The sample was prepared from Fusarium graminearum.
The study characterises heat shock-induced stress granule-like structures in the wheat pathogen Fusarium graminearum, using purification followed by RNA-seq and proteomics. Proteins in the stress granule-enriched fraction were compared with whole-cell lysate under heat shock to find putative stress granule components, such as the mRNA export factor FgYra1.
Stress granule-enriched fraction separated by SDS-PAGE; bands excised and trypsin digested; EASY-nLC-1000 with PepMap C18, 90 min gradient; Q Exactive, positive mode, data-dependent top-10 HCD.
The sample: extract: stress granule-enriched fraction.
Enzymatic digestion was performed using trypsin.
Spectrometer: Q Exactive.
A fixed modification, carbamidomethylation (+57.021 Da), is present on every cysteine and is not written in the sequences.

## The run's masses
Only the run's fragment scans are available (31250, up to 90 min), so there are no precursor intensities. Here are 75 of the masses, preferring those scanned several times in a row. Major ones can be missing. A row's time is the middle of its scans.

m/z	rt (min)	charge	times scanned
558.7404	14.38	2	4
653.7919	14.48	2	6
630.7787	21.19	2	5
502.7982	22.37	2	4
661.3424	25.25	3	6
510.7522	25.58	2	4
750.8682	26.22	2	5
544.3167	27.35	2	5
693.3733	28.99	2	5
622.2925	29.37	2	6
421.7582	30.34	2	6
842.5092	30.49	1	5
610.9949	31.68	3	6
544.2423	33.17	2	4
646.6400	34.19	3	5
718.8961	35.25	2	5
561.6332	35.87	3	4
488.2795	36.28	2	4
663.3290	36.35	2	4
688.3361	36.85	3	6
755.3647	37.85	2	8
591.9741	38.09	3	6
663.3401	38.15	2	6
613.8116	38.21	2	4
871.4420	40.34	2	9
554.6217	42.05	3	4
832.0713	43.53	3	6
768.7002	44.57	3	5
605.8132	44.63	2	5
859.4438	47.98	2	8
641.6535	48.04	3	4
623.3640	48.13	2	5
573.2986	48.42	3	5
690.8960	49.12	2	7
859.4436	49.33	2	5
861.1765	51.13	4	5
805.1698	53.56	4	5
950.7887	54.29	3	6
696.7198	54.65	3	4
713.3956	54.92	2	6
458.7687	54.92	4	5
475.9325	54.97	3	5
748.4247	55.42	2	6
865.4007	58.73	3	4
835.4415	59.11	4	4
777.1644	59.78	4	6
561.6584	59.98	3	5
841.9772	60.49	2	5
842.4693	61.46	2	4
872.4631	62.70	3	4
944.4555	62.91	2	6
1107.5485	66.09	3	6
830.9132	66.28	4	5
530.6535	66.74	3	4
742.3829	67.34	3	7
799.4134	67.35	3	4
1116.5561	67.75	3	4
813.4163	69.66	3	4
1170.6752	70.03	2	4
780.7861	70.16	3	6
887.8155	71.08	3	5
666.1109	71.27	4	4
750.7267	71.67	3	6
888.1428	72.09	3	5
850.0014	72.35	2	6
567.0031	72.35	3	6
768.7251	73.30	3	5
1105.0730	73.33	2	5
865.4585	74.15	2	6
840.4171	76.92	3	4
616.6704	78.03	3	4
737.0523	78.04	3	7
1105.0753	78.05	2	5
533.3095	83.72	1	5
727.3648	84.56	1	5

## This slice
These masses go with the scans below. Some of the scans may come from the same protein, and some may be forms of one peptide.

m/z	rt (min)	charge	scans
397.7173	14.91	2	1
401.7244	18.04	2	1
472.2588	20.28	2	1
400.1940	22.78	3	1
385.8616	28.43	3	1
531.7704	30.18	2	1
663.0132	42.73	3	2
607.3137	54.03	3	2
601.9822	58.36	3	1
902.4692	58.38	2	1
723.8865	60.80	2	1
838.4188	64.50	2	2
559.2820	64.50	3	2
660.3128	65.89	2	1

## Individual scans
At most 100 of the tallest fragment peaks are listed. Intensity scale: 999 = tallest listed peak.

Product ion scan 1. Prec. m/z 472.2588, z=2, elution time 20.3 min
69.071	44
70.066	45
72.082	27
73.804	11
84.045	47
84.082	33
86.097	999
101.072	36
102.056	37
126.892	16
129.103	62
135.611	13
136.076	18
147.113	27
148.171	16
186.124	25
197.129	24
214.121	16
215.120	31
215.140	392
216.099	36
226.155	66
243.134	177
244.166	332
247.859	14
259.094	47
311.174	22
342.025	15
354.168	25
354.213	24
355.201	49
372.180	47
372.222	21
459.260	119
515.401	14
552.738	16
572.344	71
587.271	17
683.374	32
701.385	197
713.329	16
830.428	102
Peak assignments: 147.113 [y1] | 244.166 [y2] | 372.222 [y3] | 459.260 [y4] | 572.344 [y5] | 701.385 [y6] | 830.428 [y7] | 243.134 [b2] | 372.180 [b3] | 129.103 [y1-18] | 226.155 [y2-18] | 354.213 [y3-18] | 355.201 [y3-17] | 683.374 [y6-18] | 354.168 [b3-18] | 215.140 [a2] | 216.099 [int. SQ] | 259.094 [int. EE] | 70.066 [imm(P)] | 84.045 [imm(E-18)] | 84.082 [imm(K-17)] | 86.097 [imm(L/I)] | 101.072 [imm(Q)] | 102.056 [imm(E)]
Candidates, best first:
* IEEISQPK - 99%
Protein: 60S ribosomal protein L6 (FUG_LOCUS257870, A0A2H3GA00, Gibberella zeae)

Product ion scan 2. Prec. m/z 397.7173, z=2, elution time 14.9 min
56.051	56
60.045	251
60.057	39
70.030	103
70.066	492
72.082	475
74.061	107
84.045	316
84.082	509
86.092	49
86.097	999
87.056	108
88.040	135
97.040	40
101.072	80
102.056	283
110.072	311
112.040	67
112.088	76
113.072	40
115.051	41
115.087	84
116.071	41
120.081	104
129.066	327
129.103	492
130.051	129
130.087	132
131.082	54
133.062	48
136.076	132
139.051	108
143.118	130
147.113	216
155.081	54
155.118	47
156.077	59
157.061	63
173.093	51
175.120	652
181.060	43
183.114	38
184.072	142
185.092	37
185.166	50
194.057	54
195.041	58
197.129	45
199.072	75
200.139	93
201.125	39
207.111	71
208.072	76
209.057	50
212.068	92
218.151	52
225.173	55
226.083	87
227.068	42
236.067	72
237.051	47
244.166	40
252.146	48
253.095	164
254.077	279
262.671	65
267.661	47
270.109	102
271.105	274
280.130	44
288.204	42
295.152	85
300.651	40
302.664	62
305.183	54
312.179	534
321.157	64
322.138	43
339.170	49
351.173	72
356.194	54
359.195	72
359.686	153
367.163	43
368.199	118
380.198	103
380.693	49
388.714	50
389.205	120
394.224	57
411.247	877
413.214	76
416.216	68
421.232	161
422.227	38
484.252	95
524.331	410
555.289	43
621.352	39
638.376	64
Peak assignments: no ion series assigned
Candidates, best first: no reliable match

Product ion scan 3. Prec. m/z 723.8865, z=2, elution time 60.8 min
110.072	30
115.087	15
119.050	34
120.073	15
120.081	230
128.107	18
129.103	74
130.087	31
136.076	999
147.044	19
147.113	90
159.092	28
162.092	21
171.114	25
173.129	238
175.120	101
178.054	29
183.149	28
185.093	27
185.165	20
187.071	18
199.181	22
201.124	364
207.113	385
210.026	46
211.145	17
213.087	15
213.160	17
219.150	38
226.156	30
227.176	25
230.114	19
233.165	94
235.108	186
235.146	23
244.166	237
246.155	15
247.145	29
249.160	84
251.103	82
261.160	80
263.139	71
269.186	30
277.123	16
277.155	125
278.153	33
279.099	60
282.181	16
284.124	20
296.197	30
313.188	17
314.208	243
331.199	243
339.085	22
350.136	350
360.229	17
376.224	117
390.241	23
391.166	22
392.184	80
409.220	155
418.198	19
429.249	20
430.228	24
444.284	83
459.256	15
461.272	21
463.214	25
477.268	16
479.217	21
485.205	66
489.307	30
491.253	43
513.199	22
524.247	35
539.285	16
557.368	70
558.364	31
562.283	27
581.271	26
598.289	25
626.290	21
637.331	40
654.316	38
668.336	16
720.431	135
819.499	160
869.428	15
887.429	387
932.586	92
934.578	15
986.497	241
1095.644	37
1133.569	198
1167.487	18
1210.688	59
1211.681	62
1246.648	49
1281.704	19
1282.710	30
Peak assignments: no ion series assigned
Candidates, best first: no reliable match

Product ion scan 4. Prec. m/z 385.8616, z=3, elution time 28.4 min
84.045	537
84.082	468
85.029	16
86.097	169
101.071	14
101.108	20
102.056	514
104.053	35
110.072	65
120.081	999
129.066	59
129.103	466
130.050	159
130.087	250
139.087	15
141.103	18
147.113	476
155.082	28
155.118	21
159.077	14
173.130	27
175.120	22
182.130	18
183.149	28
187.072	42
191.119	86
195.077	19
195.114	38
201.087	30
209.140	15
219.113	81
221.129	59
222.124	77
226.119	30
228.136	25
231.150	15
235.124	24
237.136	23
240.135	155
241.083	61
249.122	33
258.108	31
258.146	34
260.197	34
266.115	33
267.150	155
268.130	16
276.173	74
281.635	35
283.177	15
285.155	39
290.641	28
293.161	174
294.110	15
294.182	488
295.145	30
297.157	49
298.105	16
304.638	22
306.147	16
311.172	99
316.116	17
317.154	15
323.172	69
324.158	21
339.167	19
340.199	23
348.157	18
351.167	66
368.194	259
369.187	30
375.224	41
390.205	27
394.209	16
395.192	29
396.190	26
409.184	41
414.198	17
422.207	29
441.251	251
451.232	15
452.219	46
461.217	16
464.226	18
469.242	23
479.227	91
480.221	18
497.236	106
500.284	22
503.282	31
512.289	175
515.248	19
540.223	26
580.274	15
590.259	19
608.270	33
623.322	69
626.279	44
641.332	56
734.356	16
Peak assignments: 147.113 [y1] | 294.182 [y2] | 441.251 [y3] | 221.129 [y3(2+)] | 512.289 [y4] | 641.332 [y5] | 414.198 [y7(2+)] | 258.146 [b2] | 515.248 [b5] | 129.103 [y1-18] | 130.087 [y1-17] | 276.173 [y2-18] | 623.322 [y5-18] | 240.135 [b2-18] | 311.172 [b3-18] | 368.194 [b4-18] | 497.236 [b5-18] | 249.122 [b5-18(2+)] | 626.279 [b6-18] | 102.056 [a1] | 101.071 [int. AG-28] | 129.066 [int. AG] | 159.077 [int. GE-28] | 187.072 [int. GE] | 191.119 [int. AF-28] | 201.087 [int. EA] | 219.113 [int. AF] | 258.108 [int. AGE] | 267.150 [int. FF-28] | 295.145 [int. FF] | 298.105 [int. GEE-18] | 316.116 [int. GEE] | 348.157 [int. EAF] | 84.045 [imm(E-18)] | 84.082 [imm(K-17)] | 101.108 [imm(K)] | 120.081 [imm(F)]
Candidates, best first:
* EKAGEEAFFK - 99%
Protein: 60S ribosomal protein L6 (FUG_LOCUS257870, A0A2H3GA00, Gibberella zeae)

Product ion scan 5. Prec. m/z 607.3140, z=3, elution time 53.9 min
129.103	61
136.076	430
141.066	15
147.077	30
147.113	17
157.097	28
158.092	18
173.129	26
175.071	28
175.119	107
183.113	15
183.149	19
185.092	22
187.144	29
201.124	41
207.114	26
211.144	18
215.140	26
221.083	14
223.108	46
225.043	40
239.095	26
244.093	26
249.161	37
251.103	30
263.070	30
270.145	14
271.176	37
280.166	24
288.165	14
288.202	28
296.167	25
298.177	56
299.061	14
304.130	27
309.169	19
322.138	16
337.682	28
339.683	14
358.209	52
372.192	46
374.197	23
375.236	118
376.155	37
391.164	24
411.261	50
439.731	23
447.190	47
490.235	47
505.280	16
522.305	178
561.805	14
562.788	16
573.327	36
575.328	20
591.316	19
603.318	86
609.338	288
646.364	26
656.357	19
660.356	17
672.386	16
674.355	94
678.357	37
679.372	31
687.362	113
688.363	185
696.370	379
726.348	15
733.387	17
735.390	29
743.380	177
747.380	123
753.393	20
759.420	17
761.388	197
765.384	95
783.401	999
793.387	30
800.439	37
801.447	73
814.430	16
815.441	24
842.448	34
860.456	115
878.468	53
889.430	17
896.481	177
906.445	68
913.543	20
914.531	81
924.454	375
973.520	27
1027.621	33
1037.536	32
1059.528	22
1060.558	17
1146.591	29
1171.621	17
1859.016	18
Peak assignments: 175.119 [y1] | 288.202 [y2] | 375.236 [y3] | 522.305 [y4] | 609.338 [y5] | 696.370 [y6] | 783.401 [y7] | 896.481 [y8] | 1146.591 [y10] | 490.235 [b4] | 603.318 [b5] | 674.355 [b6] | 337.682 [b6(2+)] | 761.388 [b7] | 924.454 [b8] | 1037.536 [b9] | 562.788 [b10(2+)] | 158.092 [y1-17] | 271.176 [y2-17] | 358.209 [y3-17] | 505.280 [y4-17] | 296.167 [y5-18(2+)] | 678.357 [y6-18] | 339.683 [y6-18(2+)] | 765.384 [y7-18] | 878.468 [y8-18] | 211.144 [b2-17] | 743.380 [b7-18] | 372.192 [b7-18(2+)] | 860.456 [b8-64] | 906.445 [b8-18] | 575.328 [a5] | 646.364 [a6] | 147.077 [int. SS-28] | 173.129 [int. LS-28] | 175.071 [int. SS] | 183.113 [int. LS-18] | 201.124 [int. LS] | 223.108 [int. SY-28] | 251.103 [int. SY] | 263.070 [int. DM(+15.99)] | 304.130 [int. ASY-18] | 322.138 [int. ASY] | 376.155 [int. DM(+15.99)L] | 447.190 [int. DM(+15.99)LA] | 136.076 [imm(Y)]
Candidates, best first:
* KVDM(+15.99)LASYLSSSFSLR - 99%
Protein: 60S ribosomal protein L6 (FUG_LOCUS257870, A0A2H3GA00, Gibberella zeae)
Likely interfering peptide: SPILLPWQTR (2+, m/z 605.85): 185.092 [b2] | 298.177 [b3] | 411.261 [b4] | 687.362 [y5] | 800.439 [y6]

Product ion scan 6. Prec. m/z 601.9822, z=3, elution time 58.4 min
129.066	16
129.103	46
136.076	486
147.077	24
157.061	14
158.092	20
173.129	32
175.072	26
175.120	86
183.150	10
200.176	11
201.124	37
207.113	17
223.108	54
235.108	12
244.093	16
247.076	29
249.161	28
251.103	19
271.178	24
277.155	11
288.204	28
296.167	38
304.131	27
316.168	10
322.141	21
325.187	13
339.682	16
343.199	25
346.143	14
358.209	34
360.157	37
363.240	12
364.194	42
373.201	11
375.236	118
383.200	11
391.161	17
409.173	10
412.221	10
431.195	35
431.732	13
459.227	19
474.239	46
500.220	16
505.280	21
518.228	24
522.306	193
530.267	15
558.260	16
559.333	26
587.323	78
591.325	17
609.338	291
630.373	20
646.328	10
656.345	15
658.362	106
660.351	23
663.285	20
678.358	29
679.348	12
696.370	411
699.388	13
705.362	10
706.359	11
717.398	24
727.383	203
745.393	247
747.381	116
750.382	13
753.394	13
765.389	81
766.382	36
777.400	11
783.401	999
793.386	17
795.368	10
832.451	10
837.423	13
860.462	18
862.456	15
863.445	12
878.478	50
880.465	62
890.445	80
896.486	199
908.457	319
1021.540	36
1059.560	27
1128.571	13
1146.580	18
Compared with scan 5, this peptide measures about 16.00 Da lighter. Shared peaks include that scan's y2, y3, y4, y5, y6, y7, y8 and y10. Shifted by that mass: that scan's b4 to 474.239, b5 to 587.323, b6 to 658.362, b7 to 745.393, b8 to 908.457.
Peak assignments: 175.120 [y1] | 288.204 [y2] | 375.236 [y3] | 522.306 [y4] | 609.338 [y5] | 696.370 [y6] | 783.401 [y7] | 896.486 [y8] | 1059.560 [y9] | 1146.580 [y10] | 343.199 [b3] | 474.239 [b4] | 587.323 [b5] | 658.362 [b6] | 745.393 [b7] | 373.201 [b7(2+)] | 908.457 [b8] | 1021.540 [b9] | 158.092 [y1-17] | 271.178 [y2-17] | 358.209 [y3-17] | 505.280 [y4-17] | 591.325 [y5-18] | 296.167 [y5-18(2+)] | 678.358 [y6-18] | 679.348 [y6-17] | 339.682 [y6-18(2+)] | 765.389 [y7-18] | 766.382 [y7-17] | 383.200 [y7-18(2+)] | 878.478 [y8-18] | 1128.571 [y10-18] | 325.187 [b3-18] | 727.383 [b7-18] | 364.194 [b7-18(2+)] | 890.445 [b8-18] | 706.359 [b13-18(2+)] | 200.176 [a2] | 559.333 [a5] | 717.398 [a7] | 880.465 [a8] | 147.077 [int. SS-28] | 157.061 [int. SS-18] | 173.129 [int. LS-28] | 175.072 [int. SS] | 201.124 [int. LS] | 207.113 [int. SF-28] | 223.108 [int. SY-28] | 235.108 [int. SF] | 247.076 [int. DM] | 249.161 [int. YL-28] | 251.103 [int. SY] | 277.155 [int. YL] | 304.131 [int. ASY-18] | 316.168 [int. MLA] | 322.141 [int. ASY] | 346.143 [int. VDM] | 360.157 [int. DML] | 409.173 [int. SSSF] | 431.195 [int. DMLA] | 459.227 [int. VDML] | 136.076 [imm(Y)]
Candidates, best first:
* KVDMLASYLSSSFSLR - 99%
Protein: 60S ribosomal protein L6 (FUG_LOCUS257870, A0A2H3GA00, Gibberella zeae)

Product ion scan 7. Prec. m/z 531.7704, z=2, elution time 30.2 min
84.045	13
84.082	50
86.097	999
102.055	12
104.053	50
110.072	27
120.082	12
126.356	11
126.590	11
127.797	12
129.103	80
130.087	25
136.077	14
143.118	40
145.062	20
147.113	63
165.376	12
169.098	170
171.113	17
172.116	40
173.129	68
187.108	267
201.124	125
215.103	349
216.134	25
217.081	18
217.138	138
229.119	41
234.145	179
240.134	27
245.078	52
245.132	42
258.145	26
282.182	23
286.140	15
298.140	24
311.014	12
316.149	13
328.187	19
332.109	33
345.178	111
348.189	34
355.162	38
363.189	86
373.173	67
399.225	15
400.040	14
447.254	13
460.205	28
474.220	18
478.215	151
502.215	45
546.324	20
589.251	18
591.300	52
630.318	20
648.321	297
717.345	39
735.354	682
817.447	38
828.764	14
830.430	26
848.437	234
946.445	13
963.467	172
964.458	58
Peak assignments: 147.113 [y1] | 234.145 [y2] | 363.189 [y3] | 478.215 [y4] | 591.300 [y5] | 648.321 [y6] | 735.354 [y7] | 848.437 [y8] | 963.467 [y9] | 215.103 [b2] | 328.187 [b3] | 129.103 [y1-18] | 130.087 [y1-17] | 216.134 [y2-18] | 345.178 [y3-18] | 460.205 [y4-18] | 316.149 [y6-17(2+)] | 717.345 [y7-18] | 830.430 [y8-18] | 946.445 [y9-17] | 187.108 [a2] | 143.118 [int. GL-28] | 145.062 [int. SG] | 171.113 [int. GL] | 173.129 [int. IS-28] | 201.124 [int. IS] | 217.081 [int. ES] | 229.119 [int. DI] | 240.134 [int. ISG-18] | 245.078 [int. DE] | 258.145 [int. ISG] | 286.140 [int. GLD] | 332.109 [int. DES] | 373.173 [int. DISG] | 84.045 [imm(E-18)] | 84.082 [imm(K-17)] | 86.097 [imm(L/I)] | 102.055 [imm(E)]
Candidates, best first:
* VDISGLDESK - 99%
Protein: 60S ribosomal protein L6 (FUG_LOCUS257870, A0A2H3GA00, Gibberella zeae)

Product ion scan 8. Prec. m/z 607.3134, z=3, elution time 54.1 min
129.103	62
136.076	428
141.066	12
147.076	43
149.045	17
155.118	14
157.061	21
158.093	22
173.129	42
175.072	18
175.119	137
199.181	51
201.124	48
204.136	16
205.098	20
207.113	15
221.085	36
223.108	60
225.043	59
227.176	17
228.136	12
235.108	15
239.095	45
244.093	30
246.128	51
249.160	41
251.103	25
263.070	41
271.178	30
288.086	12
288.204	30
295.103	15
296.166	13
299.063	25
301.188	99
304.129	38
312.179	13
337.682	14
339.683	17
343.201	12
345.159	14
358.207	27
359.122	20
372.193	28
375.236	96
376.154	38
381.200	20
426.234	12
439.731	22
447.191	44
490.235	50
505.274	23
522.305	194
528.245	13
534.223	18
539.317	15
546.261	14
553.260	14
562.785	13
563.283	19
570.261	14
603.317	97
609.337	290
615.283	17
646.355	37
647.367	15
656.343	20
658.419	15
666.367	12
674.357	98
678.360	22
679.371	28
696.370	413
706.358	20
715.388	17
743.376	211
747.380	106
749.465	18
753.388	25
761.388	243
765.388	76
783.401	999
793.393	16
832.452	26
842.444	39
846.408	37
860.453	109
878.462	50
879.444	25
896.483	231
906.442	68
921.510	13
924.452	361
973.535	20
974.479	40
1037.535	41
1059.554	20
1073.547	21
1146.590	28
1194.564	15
The same precursor as scan 5 and at about the same time. Shared peaks include scan 5's y2, y3, y4, y5, y6, y7, y8 and y10.
Peak assignments: 175.119 [y1] | 288.204 [y2] | 375.236 [y3] | 522.305 [y4] | 609.337 [y5] | 696.370 [y6] | 783.401 [y7] | 896.483 [y8] | 1059.554 [y9] | 1146.590 [y10] | 343.201 [b3] | 490.235 [b4] | 603.317 [b5] | 674.357 [b6] | 337.682 [b6(2+)] | 761.388 [b7] | 381.200 [b7(2+)] | 924.452 [b8] | 1037.535 [b9] | 562.785 [b10(2+)] | 158.093 [y1-17] | 271.178 [y2-17] | 358.207 [y3-17] | 505.274 [y4-17] | 296.166 [y5-18(2+)] | 678.360 [y6-18] | 339.683 [y6-18(2+)] | 765.388 [y7-18] | 426.234 [b4-64] | 539.317 [b5-64] | 656.343 [b6-18] | 743.376 [b7-18] | 372.193 [b7-18(2+)] | 860.453 [b8-64] | 906.442 [b8-18] | 973.535 [b9-64] | 1194.564 [b11-17] | 147.076 [int. SS-28] | 157.061 [int. SS-18] | 173.129 [int. LS-28] | 175.072 [int. SS] | 201.124 [int. LS] | 207.113 [int. SF-28] | 223.108 [int. SY-28] | 235.108 [int. SF] | 251.103 [int. SY] | 263.070 [int. DM(+15.99)] | 376.154 [int. DM(+15.99)L] | 447.191 [int. DM(+15.99)LA] | 136.076 [imm(Y)]
Candidates, best first:
* KVDM(+15.99)LASYLSSSFSLR - 99%
Protein: 60S ribosomal protein L6 (FUG_LOCUS257870, A0A2H3GA00, Gibberella zeae)

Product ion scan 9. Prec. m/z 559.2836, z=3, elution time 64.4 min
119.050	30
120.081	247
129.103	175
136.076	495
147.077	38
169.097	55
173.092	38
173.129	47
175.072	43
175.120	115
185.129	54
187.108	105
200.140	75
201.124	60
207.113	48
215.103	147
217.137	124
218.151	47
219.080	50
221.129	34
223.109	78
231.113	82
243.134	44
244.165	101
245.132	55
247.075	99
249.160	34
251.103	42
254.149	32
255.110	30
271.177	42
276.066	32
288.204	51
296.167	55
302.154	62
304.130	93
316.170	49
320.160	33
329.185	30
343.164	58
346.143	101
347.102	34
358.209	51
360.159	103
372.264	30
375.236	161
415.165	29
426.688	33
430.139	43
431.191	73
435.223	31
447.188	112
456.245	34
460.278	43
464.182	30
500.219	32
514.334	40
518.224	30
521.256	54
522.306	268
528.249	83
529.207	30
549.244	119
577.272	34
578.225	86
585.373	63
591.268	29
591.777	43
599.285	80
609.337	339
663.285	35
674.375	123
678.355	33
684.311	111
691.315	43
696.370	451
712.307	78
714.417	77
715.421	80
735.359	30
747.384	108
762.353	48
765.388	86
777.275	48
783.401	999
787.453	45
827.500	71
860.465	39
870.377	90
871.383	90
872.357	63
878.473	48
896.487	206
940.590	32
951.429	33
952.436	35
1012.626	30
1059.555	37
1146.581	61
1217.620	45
Relative to scan 6, this peptide measures about 128.10 Da lighter. Shared peaks include scan 6's y3, y4, y5, y6, y7, y8, y9 and y10. Moved by the same mass: scan 6's b3 to 215.103 (b2 here), b4 to 346.143 (b3 here).
Peak assignments: 175.120 [y1] | 288.204 [y2] | 375.236 [y3] | 522.306 [y4] | 609.337 [y5] | 696.370 [y6] | 783.401 [y7] | 896.487 [y8] | 1059.555 [y9] | 1146.581 [y10] | 1217.620 [y11] | 215.103 [b2] | 346.143 [b3] | 271.177 [y2-17] | 358.209 [y3-17] | 296.167 [y5-18(2+)] | 678.355 [y6-18] | 765.388 [y7-18] | 878.473 [y8-18] | 599.285 [b6-18] | 762.353 [b7-18] | 187.108 [a2] | 147.077 [int. SS-28] | 173.129 [int. LS-28] | 175.072 [int. SS] | 185.129 [int. LA] | 201.124 [int. LS] | 217.137 [int. ML-28] | 219.080 [int. DM-28] | 223.109 [int. SY-28] | 245.132 [int. ML] | 247.075 [int. DM] | 251.103 [int. SY] | 316.170 [int. MLA] | 360.159 [int. DML] | 435.223 [int. LASY] | 120.081 [imm(F)] | 136.076 [imm(Y)]
Candidates, best first:
* VDMLASYLSSSFSLR - 99%
Protein: 60S ribosomal protein L6 (FUG_LOCUS257870, A0A2H3GA00, Gibberella zeae)
Likely interfering peptide: DRYGGYTGVFTALLEAAAKPK (4+, m/z 557.80): 244.165 [y2] | 372.264 [y3] | 514.334 [y5] | 549.244 [b5] | 585.373 [y6] | 712.307 [b6] | 714.417 [y7] | 827.500 [y8] | 870.377 [b8] | 940.590 [y9]

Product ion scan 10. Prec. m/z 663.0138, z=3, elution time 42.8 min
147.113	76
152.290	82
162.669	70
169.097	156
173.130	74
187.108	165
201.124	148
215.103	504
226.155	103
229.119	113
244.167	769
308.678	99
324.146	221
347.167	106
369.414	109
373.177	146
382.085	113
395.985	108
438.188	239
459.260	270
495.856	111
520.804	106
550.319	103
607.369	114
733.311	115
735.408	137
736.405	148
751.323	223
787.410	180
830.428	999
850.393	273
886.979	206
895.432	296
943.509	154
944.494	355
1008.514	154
Relative to scan 1, this peptide measures about 1043.52 Da heavier. Recurring here: that scan's y1, y2, y4 and y7.
Peak assignments: 147.113 [y1] | 244.167 [y2] | 459.260 [y4] | 830.428 [y7] | 943.509 [y8] | 886.979 [y16(2+)] | 944.494 [y17(2+)] | 215.103 [b2] | 226.155 [y2-18] | 187.108 [a2] | 173.130 [int. IS-28] | 201.124 [int. IS] | 229.119 [int. DI]
Candidates, best first:
* VDISGLDESKIEEISQPK - 90%
Protein: 60S ribosomal protein L6 (FUG_LOCUS257870, A0A2H3GA00, Gibberella zeae)
Likely interfering peptide: WHNPSEVQLCTLM(+15.99)NIK (3+, m/z 662.66): 324.146 [b2] | 438.188 [b3] | 735.408 [y6] | 751.323 [b6] | 850.393 [b7]

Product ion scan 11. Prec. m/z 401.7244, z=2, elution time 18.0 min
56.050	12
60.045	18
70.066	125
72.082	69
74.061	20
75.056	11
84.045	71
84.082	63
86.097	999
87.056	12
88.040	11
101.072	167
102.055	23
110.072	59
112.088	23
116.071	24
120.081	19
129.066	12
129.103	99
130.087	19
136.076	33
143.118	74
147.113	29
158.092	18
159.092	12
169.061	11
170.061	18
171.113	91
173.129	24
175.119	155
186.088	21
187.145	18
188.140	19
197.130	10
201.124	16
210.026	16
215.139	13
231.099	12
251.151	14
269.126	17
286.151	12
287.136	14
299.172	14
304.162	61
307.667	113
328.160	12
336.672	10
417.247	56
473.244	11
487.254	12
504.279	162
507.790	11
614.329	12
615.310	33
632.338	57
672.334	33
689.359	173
Peak assignments: 175.119 [y1] | 304.162 [y2] | 417.247 [y3] | 504.279 [y4] | 632.338 [y5] | 689.359 [y6] | 171.113 [b2] | 299.172 [b3] | 158.092 [y1-17] | 286.151 [y2-18] | 287.136 [y2-17] | 487.254 [y4-17] | 614.329 [y5-18] | 615.310 [y5-17] | 307.667 [y5-18(2+)] | 672.334 [y6-17] | 336.672 [y6-17(2+)] | 143.118 [a2] | 173.129 [int. SL-28] | 186.088 [int. GQ] | 201.124 [int. SL] | 60.045 [imm(S)] | 84.045 [imm(E-18)] | 86.097 [imm(L/I)] | 101.072 [imm(Q)] | 102.055 [imm(E)] | 112.088 [imm(R-17)]
Candidates, best first:
* LGQSLER - 99%
Protein: GIY-YIG domain-containing protein (FUG_LOCUS511856, A0A4E9EJL8, Gibberella zeae)

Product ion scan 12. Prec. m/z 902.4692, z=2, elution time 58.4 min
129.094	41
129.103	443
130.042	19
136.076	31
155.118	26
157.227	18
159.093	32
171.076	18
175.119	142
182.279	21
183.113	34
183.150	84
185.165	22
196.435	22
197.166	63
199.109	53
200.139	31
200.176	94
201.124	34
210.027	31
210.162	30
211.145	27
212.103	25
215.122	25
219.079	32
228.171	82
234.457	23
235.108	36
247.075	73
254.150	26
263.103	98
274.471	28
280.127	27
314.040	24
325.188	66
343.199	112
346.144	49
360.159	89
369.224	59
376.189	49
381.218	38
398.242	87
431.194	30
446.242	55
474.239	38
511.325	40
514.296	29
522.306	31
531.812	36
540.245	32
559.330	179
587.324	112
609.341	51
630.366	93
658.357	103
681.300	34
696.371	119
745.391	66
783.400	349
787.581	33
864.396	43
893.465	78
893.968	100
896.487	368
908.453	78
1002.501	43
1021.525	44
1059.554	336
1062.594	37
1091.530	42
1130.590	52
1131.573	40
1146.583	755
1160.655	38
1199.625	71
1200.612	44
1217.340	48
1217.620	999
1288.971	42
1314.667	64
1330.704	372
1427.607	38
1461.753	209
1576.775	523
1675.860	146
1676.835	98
The same neutral mass as scan 6, in a different charge state and at about the same time. The peaks in common include scan 6's y1, y4, y5, y6, y7, y8, y9 and y10.
Peak assignments: 175.119 [y1] | 522.306 [y4] | 609.341 [y5] | 696.371 [y6] | 783.400 [y7] | 896.487 [y8] | 1059.554 [y9] | 1146.583 [y10] | 1217.620 [y11] | 1330.704 [y12] | 1461.753 [y13] | 1576.775 [y14] | 1675.860 [y15] | 228.171 [b2] | 343.199 [b3] | 474.239 [b4] | 587.324 [b5] | 658.357 [b6] | 745.391 [b7] | 908.453 [b8] | 1199.625 [y11-18] | 210.162 [b2-18] | 211.145 [b2-17] | 325.188 [b3-18] | 200.176 [a2] | 446.242 [a4] | 559.330 [a5] | 630.366 [a6] | 893.465 [prec-18(2+)] | 893.968 [prec-17(2+)] | 183.113 [int. LS-18] | 201.124 [int. LS] | 219.079 [int. DM-28] | 235.108 [int. SF] | 247.075 [int. DM] | 346.144 [int. VDM] | 360.159 [int. DML] | 431.194 [int. DMLA] | 136.076 [imm(Y)]
Candidates, best first:
* KVDMLASYLSSSFSLR - 99%
Protein: 60S ribosomal protein L6 (FUG_LOCUS257870, A0A2H3GA00, Gibberella zeae)

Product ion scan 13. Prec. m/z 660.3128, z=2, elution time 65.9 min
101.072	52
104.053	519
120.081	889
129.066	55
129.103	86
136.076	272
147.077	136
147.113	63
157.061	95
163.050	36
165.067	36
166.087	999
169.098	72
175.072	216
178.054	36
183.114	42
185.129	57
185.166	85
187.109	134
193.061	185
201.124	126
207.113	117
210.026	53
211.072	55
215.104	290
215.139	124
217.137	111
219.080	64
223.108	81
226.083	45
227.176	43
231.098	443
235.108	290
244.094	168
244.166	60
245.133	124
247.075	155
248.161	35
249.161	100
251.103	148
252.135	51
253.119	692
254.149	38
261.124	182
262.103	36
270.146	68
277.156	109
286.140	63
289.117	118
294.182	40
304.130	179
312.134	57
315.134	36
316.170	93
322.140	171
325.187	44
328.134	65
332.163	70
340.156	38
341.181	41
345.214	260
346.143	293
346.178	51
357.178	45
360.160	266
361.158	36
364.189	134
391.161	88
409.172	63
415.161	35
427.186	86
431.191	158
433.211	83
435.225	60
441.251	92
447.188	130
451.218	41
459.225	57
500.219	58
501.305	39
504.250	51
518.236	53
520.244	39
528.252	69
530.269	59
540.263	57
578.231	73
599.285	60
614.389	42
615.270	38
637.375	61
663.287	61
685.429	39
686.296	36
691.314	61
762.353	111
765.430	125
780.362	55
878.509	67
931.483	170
Relative to scan 9, the neutral mass is about 356.22 Da lighter. The peaks in common include that scan's b2 and b3. Shifted by that mass: scan 9's y4 to 166.087 (y1 here), y5 to 253.119 (y2 here), y6 to 340.156 (y3 here), y7 to 427.186 (y4 here), y8 to 540.263 (y5 here).
Peak assignments: 166.087 [y1] | 253.119 [y2] | 340.156 [y3] | 427.186 [y4] | 540.263 [y5] | 215.104 [b2] | 346.143 [b3] | 459.225 [b4] | 530.269 [b5] | 780.362 [b7] | 235.108 [y2-18] | 322.140 [y3-18] | 409.172 [y4-18] | 328.134 [b3-18] | 599.285 [b6-18] | 762.353 [b7-18] | 187.109 [a2] | 147.077 [int. SS-28] | 157.061 [int. SS-18] | 175.072 [int. SS] | 183.114 [int. LS-18] | 185.129 [int. LA] | 201.124 [int. LS] | 217.137 [int. ML-28] | 219.080 [int. DM-28] | 223.108 [int. SY-28] | 244.094 [int. SSS-18] | 245.133 [int. ML] | 247.075 [int. DM] | 249.161 [int. YL-28] | 251.103 [int. SY] | 262.103 [int. SSS] | 277.156 [int. YL] | 316.170 [int. MLA] | 346.178 [int. SYL-18] | 360.160 [int. DML] | 364.189 [int. SYL] | 435.225 [int. LASY] | 451.218 [int. SYLS] | 104.053 [imm(M)] | 120.081 [imm(F)] | 136.076 [imm(Y)]
Candidates, best first:
* VDMLASYLSSSF - 99%
Protein: 60S ribosomal protein L6 (FUG_LOCUS257870, A0A2H3GA00, Gibberella zeae)

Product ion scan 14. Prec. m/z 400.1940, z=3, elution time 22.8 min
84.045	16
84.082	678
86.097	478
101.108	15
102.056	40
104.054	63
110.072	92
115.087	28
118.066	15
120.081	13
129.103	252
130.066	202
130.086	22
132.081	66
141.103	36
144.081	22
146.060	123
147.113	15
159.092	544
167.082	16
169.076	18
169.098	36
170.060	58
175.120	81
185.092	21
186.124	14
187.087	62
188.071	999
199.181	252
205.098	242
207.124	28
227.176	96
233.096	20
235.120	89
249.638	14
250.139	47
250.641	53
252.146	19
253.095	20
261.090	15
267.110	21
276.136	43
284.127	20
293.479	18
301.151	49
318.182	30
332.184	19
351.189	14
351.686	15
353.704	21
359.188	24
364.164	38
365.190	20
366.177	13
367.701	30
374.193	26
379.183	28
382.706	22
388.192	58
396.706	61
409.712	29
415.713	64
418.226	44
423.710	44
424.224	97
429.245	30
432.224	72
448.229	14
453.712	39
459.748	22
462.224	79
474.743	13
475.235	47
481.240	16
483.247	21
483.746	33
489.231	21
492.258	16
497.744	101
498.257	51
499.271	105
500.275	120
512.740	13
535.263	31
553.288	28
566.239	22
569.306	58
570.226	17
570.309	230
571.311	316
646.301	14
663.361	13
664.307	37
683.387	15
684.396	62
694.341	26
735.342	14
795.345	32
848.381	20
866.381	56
Peak assignments: 205.098 [y1] | 276.136 [y2] | 186.124 [b2] | 301.151 [b3] | 429.245 [b4] | 663.361 [b6] | 332.184 [b6(2+)] | 396.706 [b7(2+)] | 462.224 [b8(2+)] | 497.744 [b9(2+)] | 187.087 [y1-18] | 169.098 [b2-17] | 284.127 [b3-17] | 388.192 [b7-17(2+)] | 453.712 [b8-17(2+)] | 489.231 [b9-17(2+)] | 101.108 [a1] | 364.164 [int. PHE] | 492.258 [int. KPHE] | 566.239 [int. PHEMA] | 84.045 [imm(E-18)] | 84.082 [imm(K-17)] | 102.056 [imm(E)] | 104.054 [imm(M)] | 110.072 [imm(H)] | 159.092 [imm(W)]
Candidates, best first:
* KGDKPHEMAW - 99%
Protein: 60S ribosomal protein L6 (FUG_LOCUS257870, A0A2H3GA00, Gibberella zeae)

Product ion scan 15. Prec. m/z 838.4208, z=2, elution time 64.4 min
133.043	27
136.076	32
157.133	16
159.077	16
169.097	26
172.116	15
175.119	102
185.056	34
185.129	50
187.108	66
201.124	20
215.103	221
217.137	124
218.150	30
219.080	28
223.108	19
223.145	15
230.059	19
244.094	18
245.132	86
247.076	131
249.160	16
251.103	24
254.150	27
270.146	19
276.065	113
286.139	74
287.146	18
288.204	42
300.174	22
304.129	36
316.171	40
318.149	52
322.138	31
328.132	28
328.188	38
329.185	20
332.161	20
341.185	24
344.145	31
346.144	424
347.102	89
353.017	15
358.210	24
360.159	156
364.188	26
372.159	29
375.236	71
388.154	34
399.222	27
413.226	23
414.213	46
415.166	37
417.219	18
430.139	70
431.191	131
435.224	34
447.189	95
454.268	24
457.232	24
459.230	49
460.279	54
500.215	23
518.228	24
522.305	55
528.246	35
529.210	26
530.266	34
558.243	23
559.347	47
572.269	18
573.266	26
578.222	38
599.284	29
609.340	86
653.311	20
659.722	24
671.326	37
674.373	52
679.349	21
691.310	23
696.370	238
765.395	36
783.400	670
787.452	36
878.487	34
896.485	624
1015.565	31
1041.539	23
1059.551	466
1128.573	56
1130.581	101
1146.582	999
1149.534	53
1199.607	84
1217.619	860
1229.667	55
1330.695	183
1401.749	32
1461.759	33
Same neutral mass as scan 9, at another charge and at about the same time. Recurring here: scan 9's y4, y5, y6, y7, y8, y9, y10 and y11.
Peak assignments: 175.119 [y1] | 288.204 [y2] | 375.236 [y3] | 522.305 [y4] | 609.340 [y5] | 696.370 [y6] | 783.400 [y7] | 896.485 [y8] | 1059.551 [y9] | 1146.582 [y10] | 1217.619 [y11] | 1330.695 [y12] | 215.103 [b2] | 346.144 [b3] | 459.230 [b4] | 530.266 [b5] | 358.210 [y3-17] | 679.349 [y6-17] | 765.395 [y7-18] | 1041.539 [y9-18] | 1128.573 [y10-18] | 1199.607 [y11-18] | 328.132 [b3-18] | 599.284 [b6-18] | 187.108 [a2] | 318.149 [a3] | 157.133 [int. LA-28] | 159.077 [int. AS] | 185.129 [int. LA] | 201.124 [int. LS] | 217.137 [int. ML-28] | 219.080 [int. DM-28] | 223.108 [int. SY-28] | 245.132 [int. ML] | 247.076 [int. DM] | 251.103 [int. SY] | 304.129 [int. ASY-18] | 316.171 [int. MLA] | 322.138 [int. ASY] | 360.159 [int. DML] | 364.188 [int. SYL] | 435.224 [int. LASY] | 136.076 [imm(Y)]
Candidates, best first:
* VDMLASYLSSSFSLR - 99%
Protein: 60S ribosomal protein L6 (FUG_LOCUS257870, A0A2H3GA00, Gibberella zeae)
Likely interfering peptide: CDATVDDLIDVLEAK (2+, m/z 838.91): 218.150 [y2] | 276.065 [b2] | 347.102 [b3] | 460.279 [y4] | 559.347 [y5] | 674.373 [y6] | 1015.565 [y9] | 1229.667 [y11] | 1401.749 [y13]

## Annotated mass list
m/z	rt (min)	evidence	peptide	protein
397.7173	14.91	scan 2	unknown	-
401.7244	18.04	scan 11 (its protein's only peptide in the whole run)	LGQSLER	GIY-YIG domain-containing protein (A0A4E9EJL8) (rests on one peptide)
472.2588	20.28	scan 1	IEEISQPK	60S ribosomal protein L6 (A0A2H3GA00)
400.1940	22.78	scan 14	KGDKPHEMAW	60S ribosomal protein L6 (A0A2H3GA00)
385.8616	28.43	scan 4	EKAGEEAFFK	60S ribosomal protein L6 (A0A2H3GA00)
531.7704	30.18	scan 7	VDISGLDESK	60S ribosomal protein L6 (A0A2H3GA00)
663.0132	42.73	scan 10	VDISGLDESKIEEISQPK	60S ribosomal protein L6 (A0A2H3GA00)
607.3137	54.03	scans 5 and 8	KVDM(+15.99)LASYLSSSFSLR	60S ribosomal protein L6 (A0A2H3GA00)
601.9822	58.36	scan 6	KVDMLASYLSSSFSLR	60S ribosomal protein L6 (A0A2H3GA00)
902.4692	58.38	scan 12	KVDMLASYLSSSFSLR	60S ribosomal protein L6 (A0A2H3GA00)
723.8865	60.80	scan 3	unknown	-
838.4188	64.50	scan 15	VDMLASYLSSSFSLR	60S ribosomal protein L6 (A0A2H3GA00)
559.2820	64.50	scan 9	VDMLASYLSSSFSLR	60S ribosomal protein L6 (A0A2H3GA00)
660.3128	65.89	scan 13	VDMLASYLSSSF	60S ribosomal protein L6 (A0A2H3GA00)

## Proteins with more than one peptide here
- Scans 1, 4, 5, 6, 7, 8, 9, 10, 12, 13, 14 and 15: 8 peptides of 60S ribosomal protein L6 (FUG_LOCUS257870, A0A2H3GA00, Gibberella zeae). These scans cover residues 109-126, 135-144 and 175-200 of its 200 residues.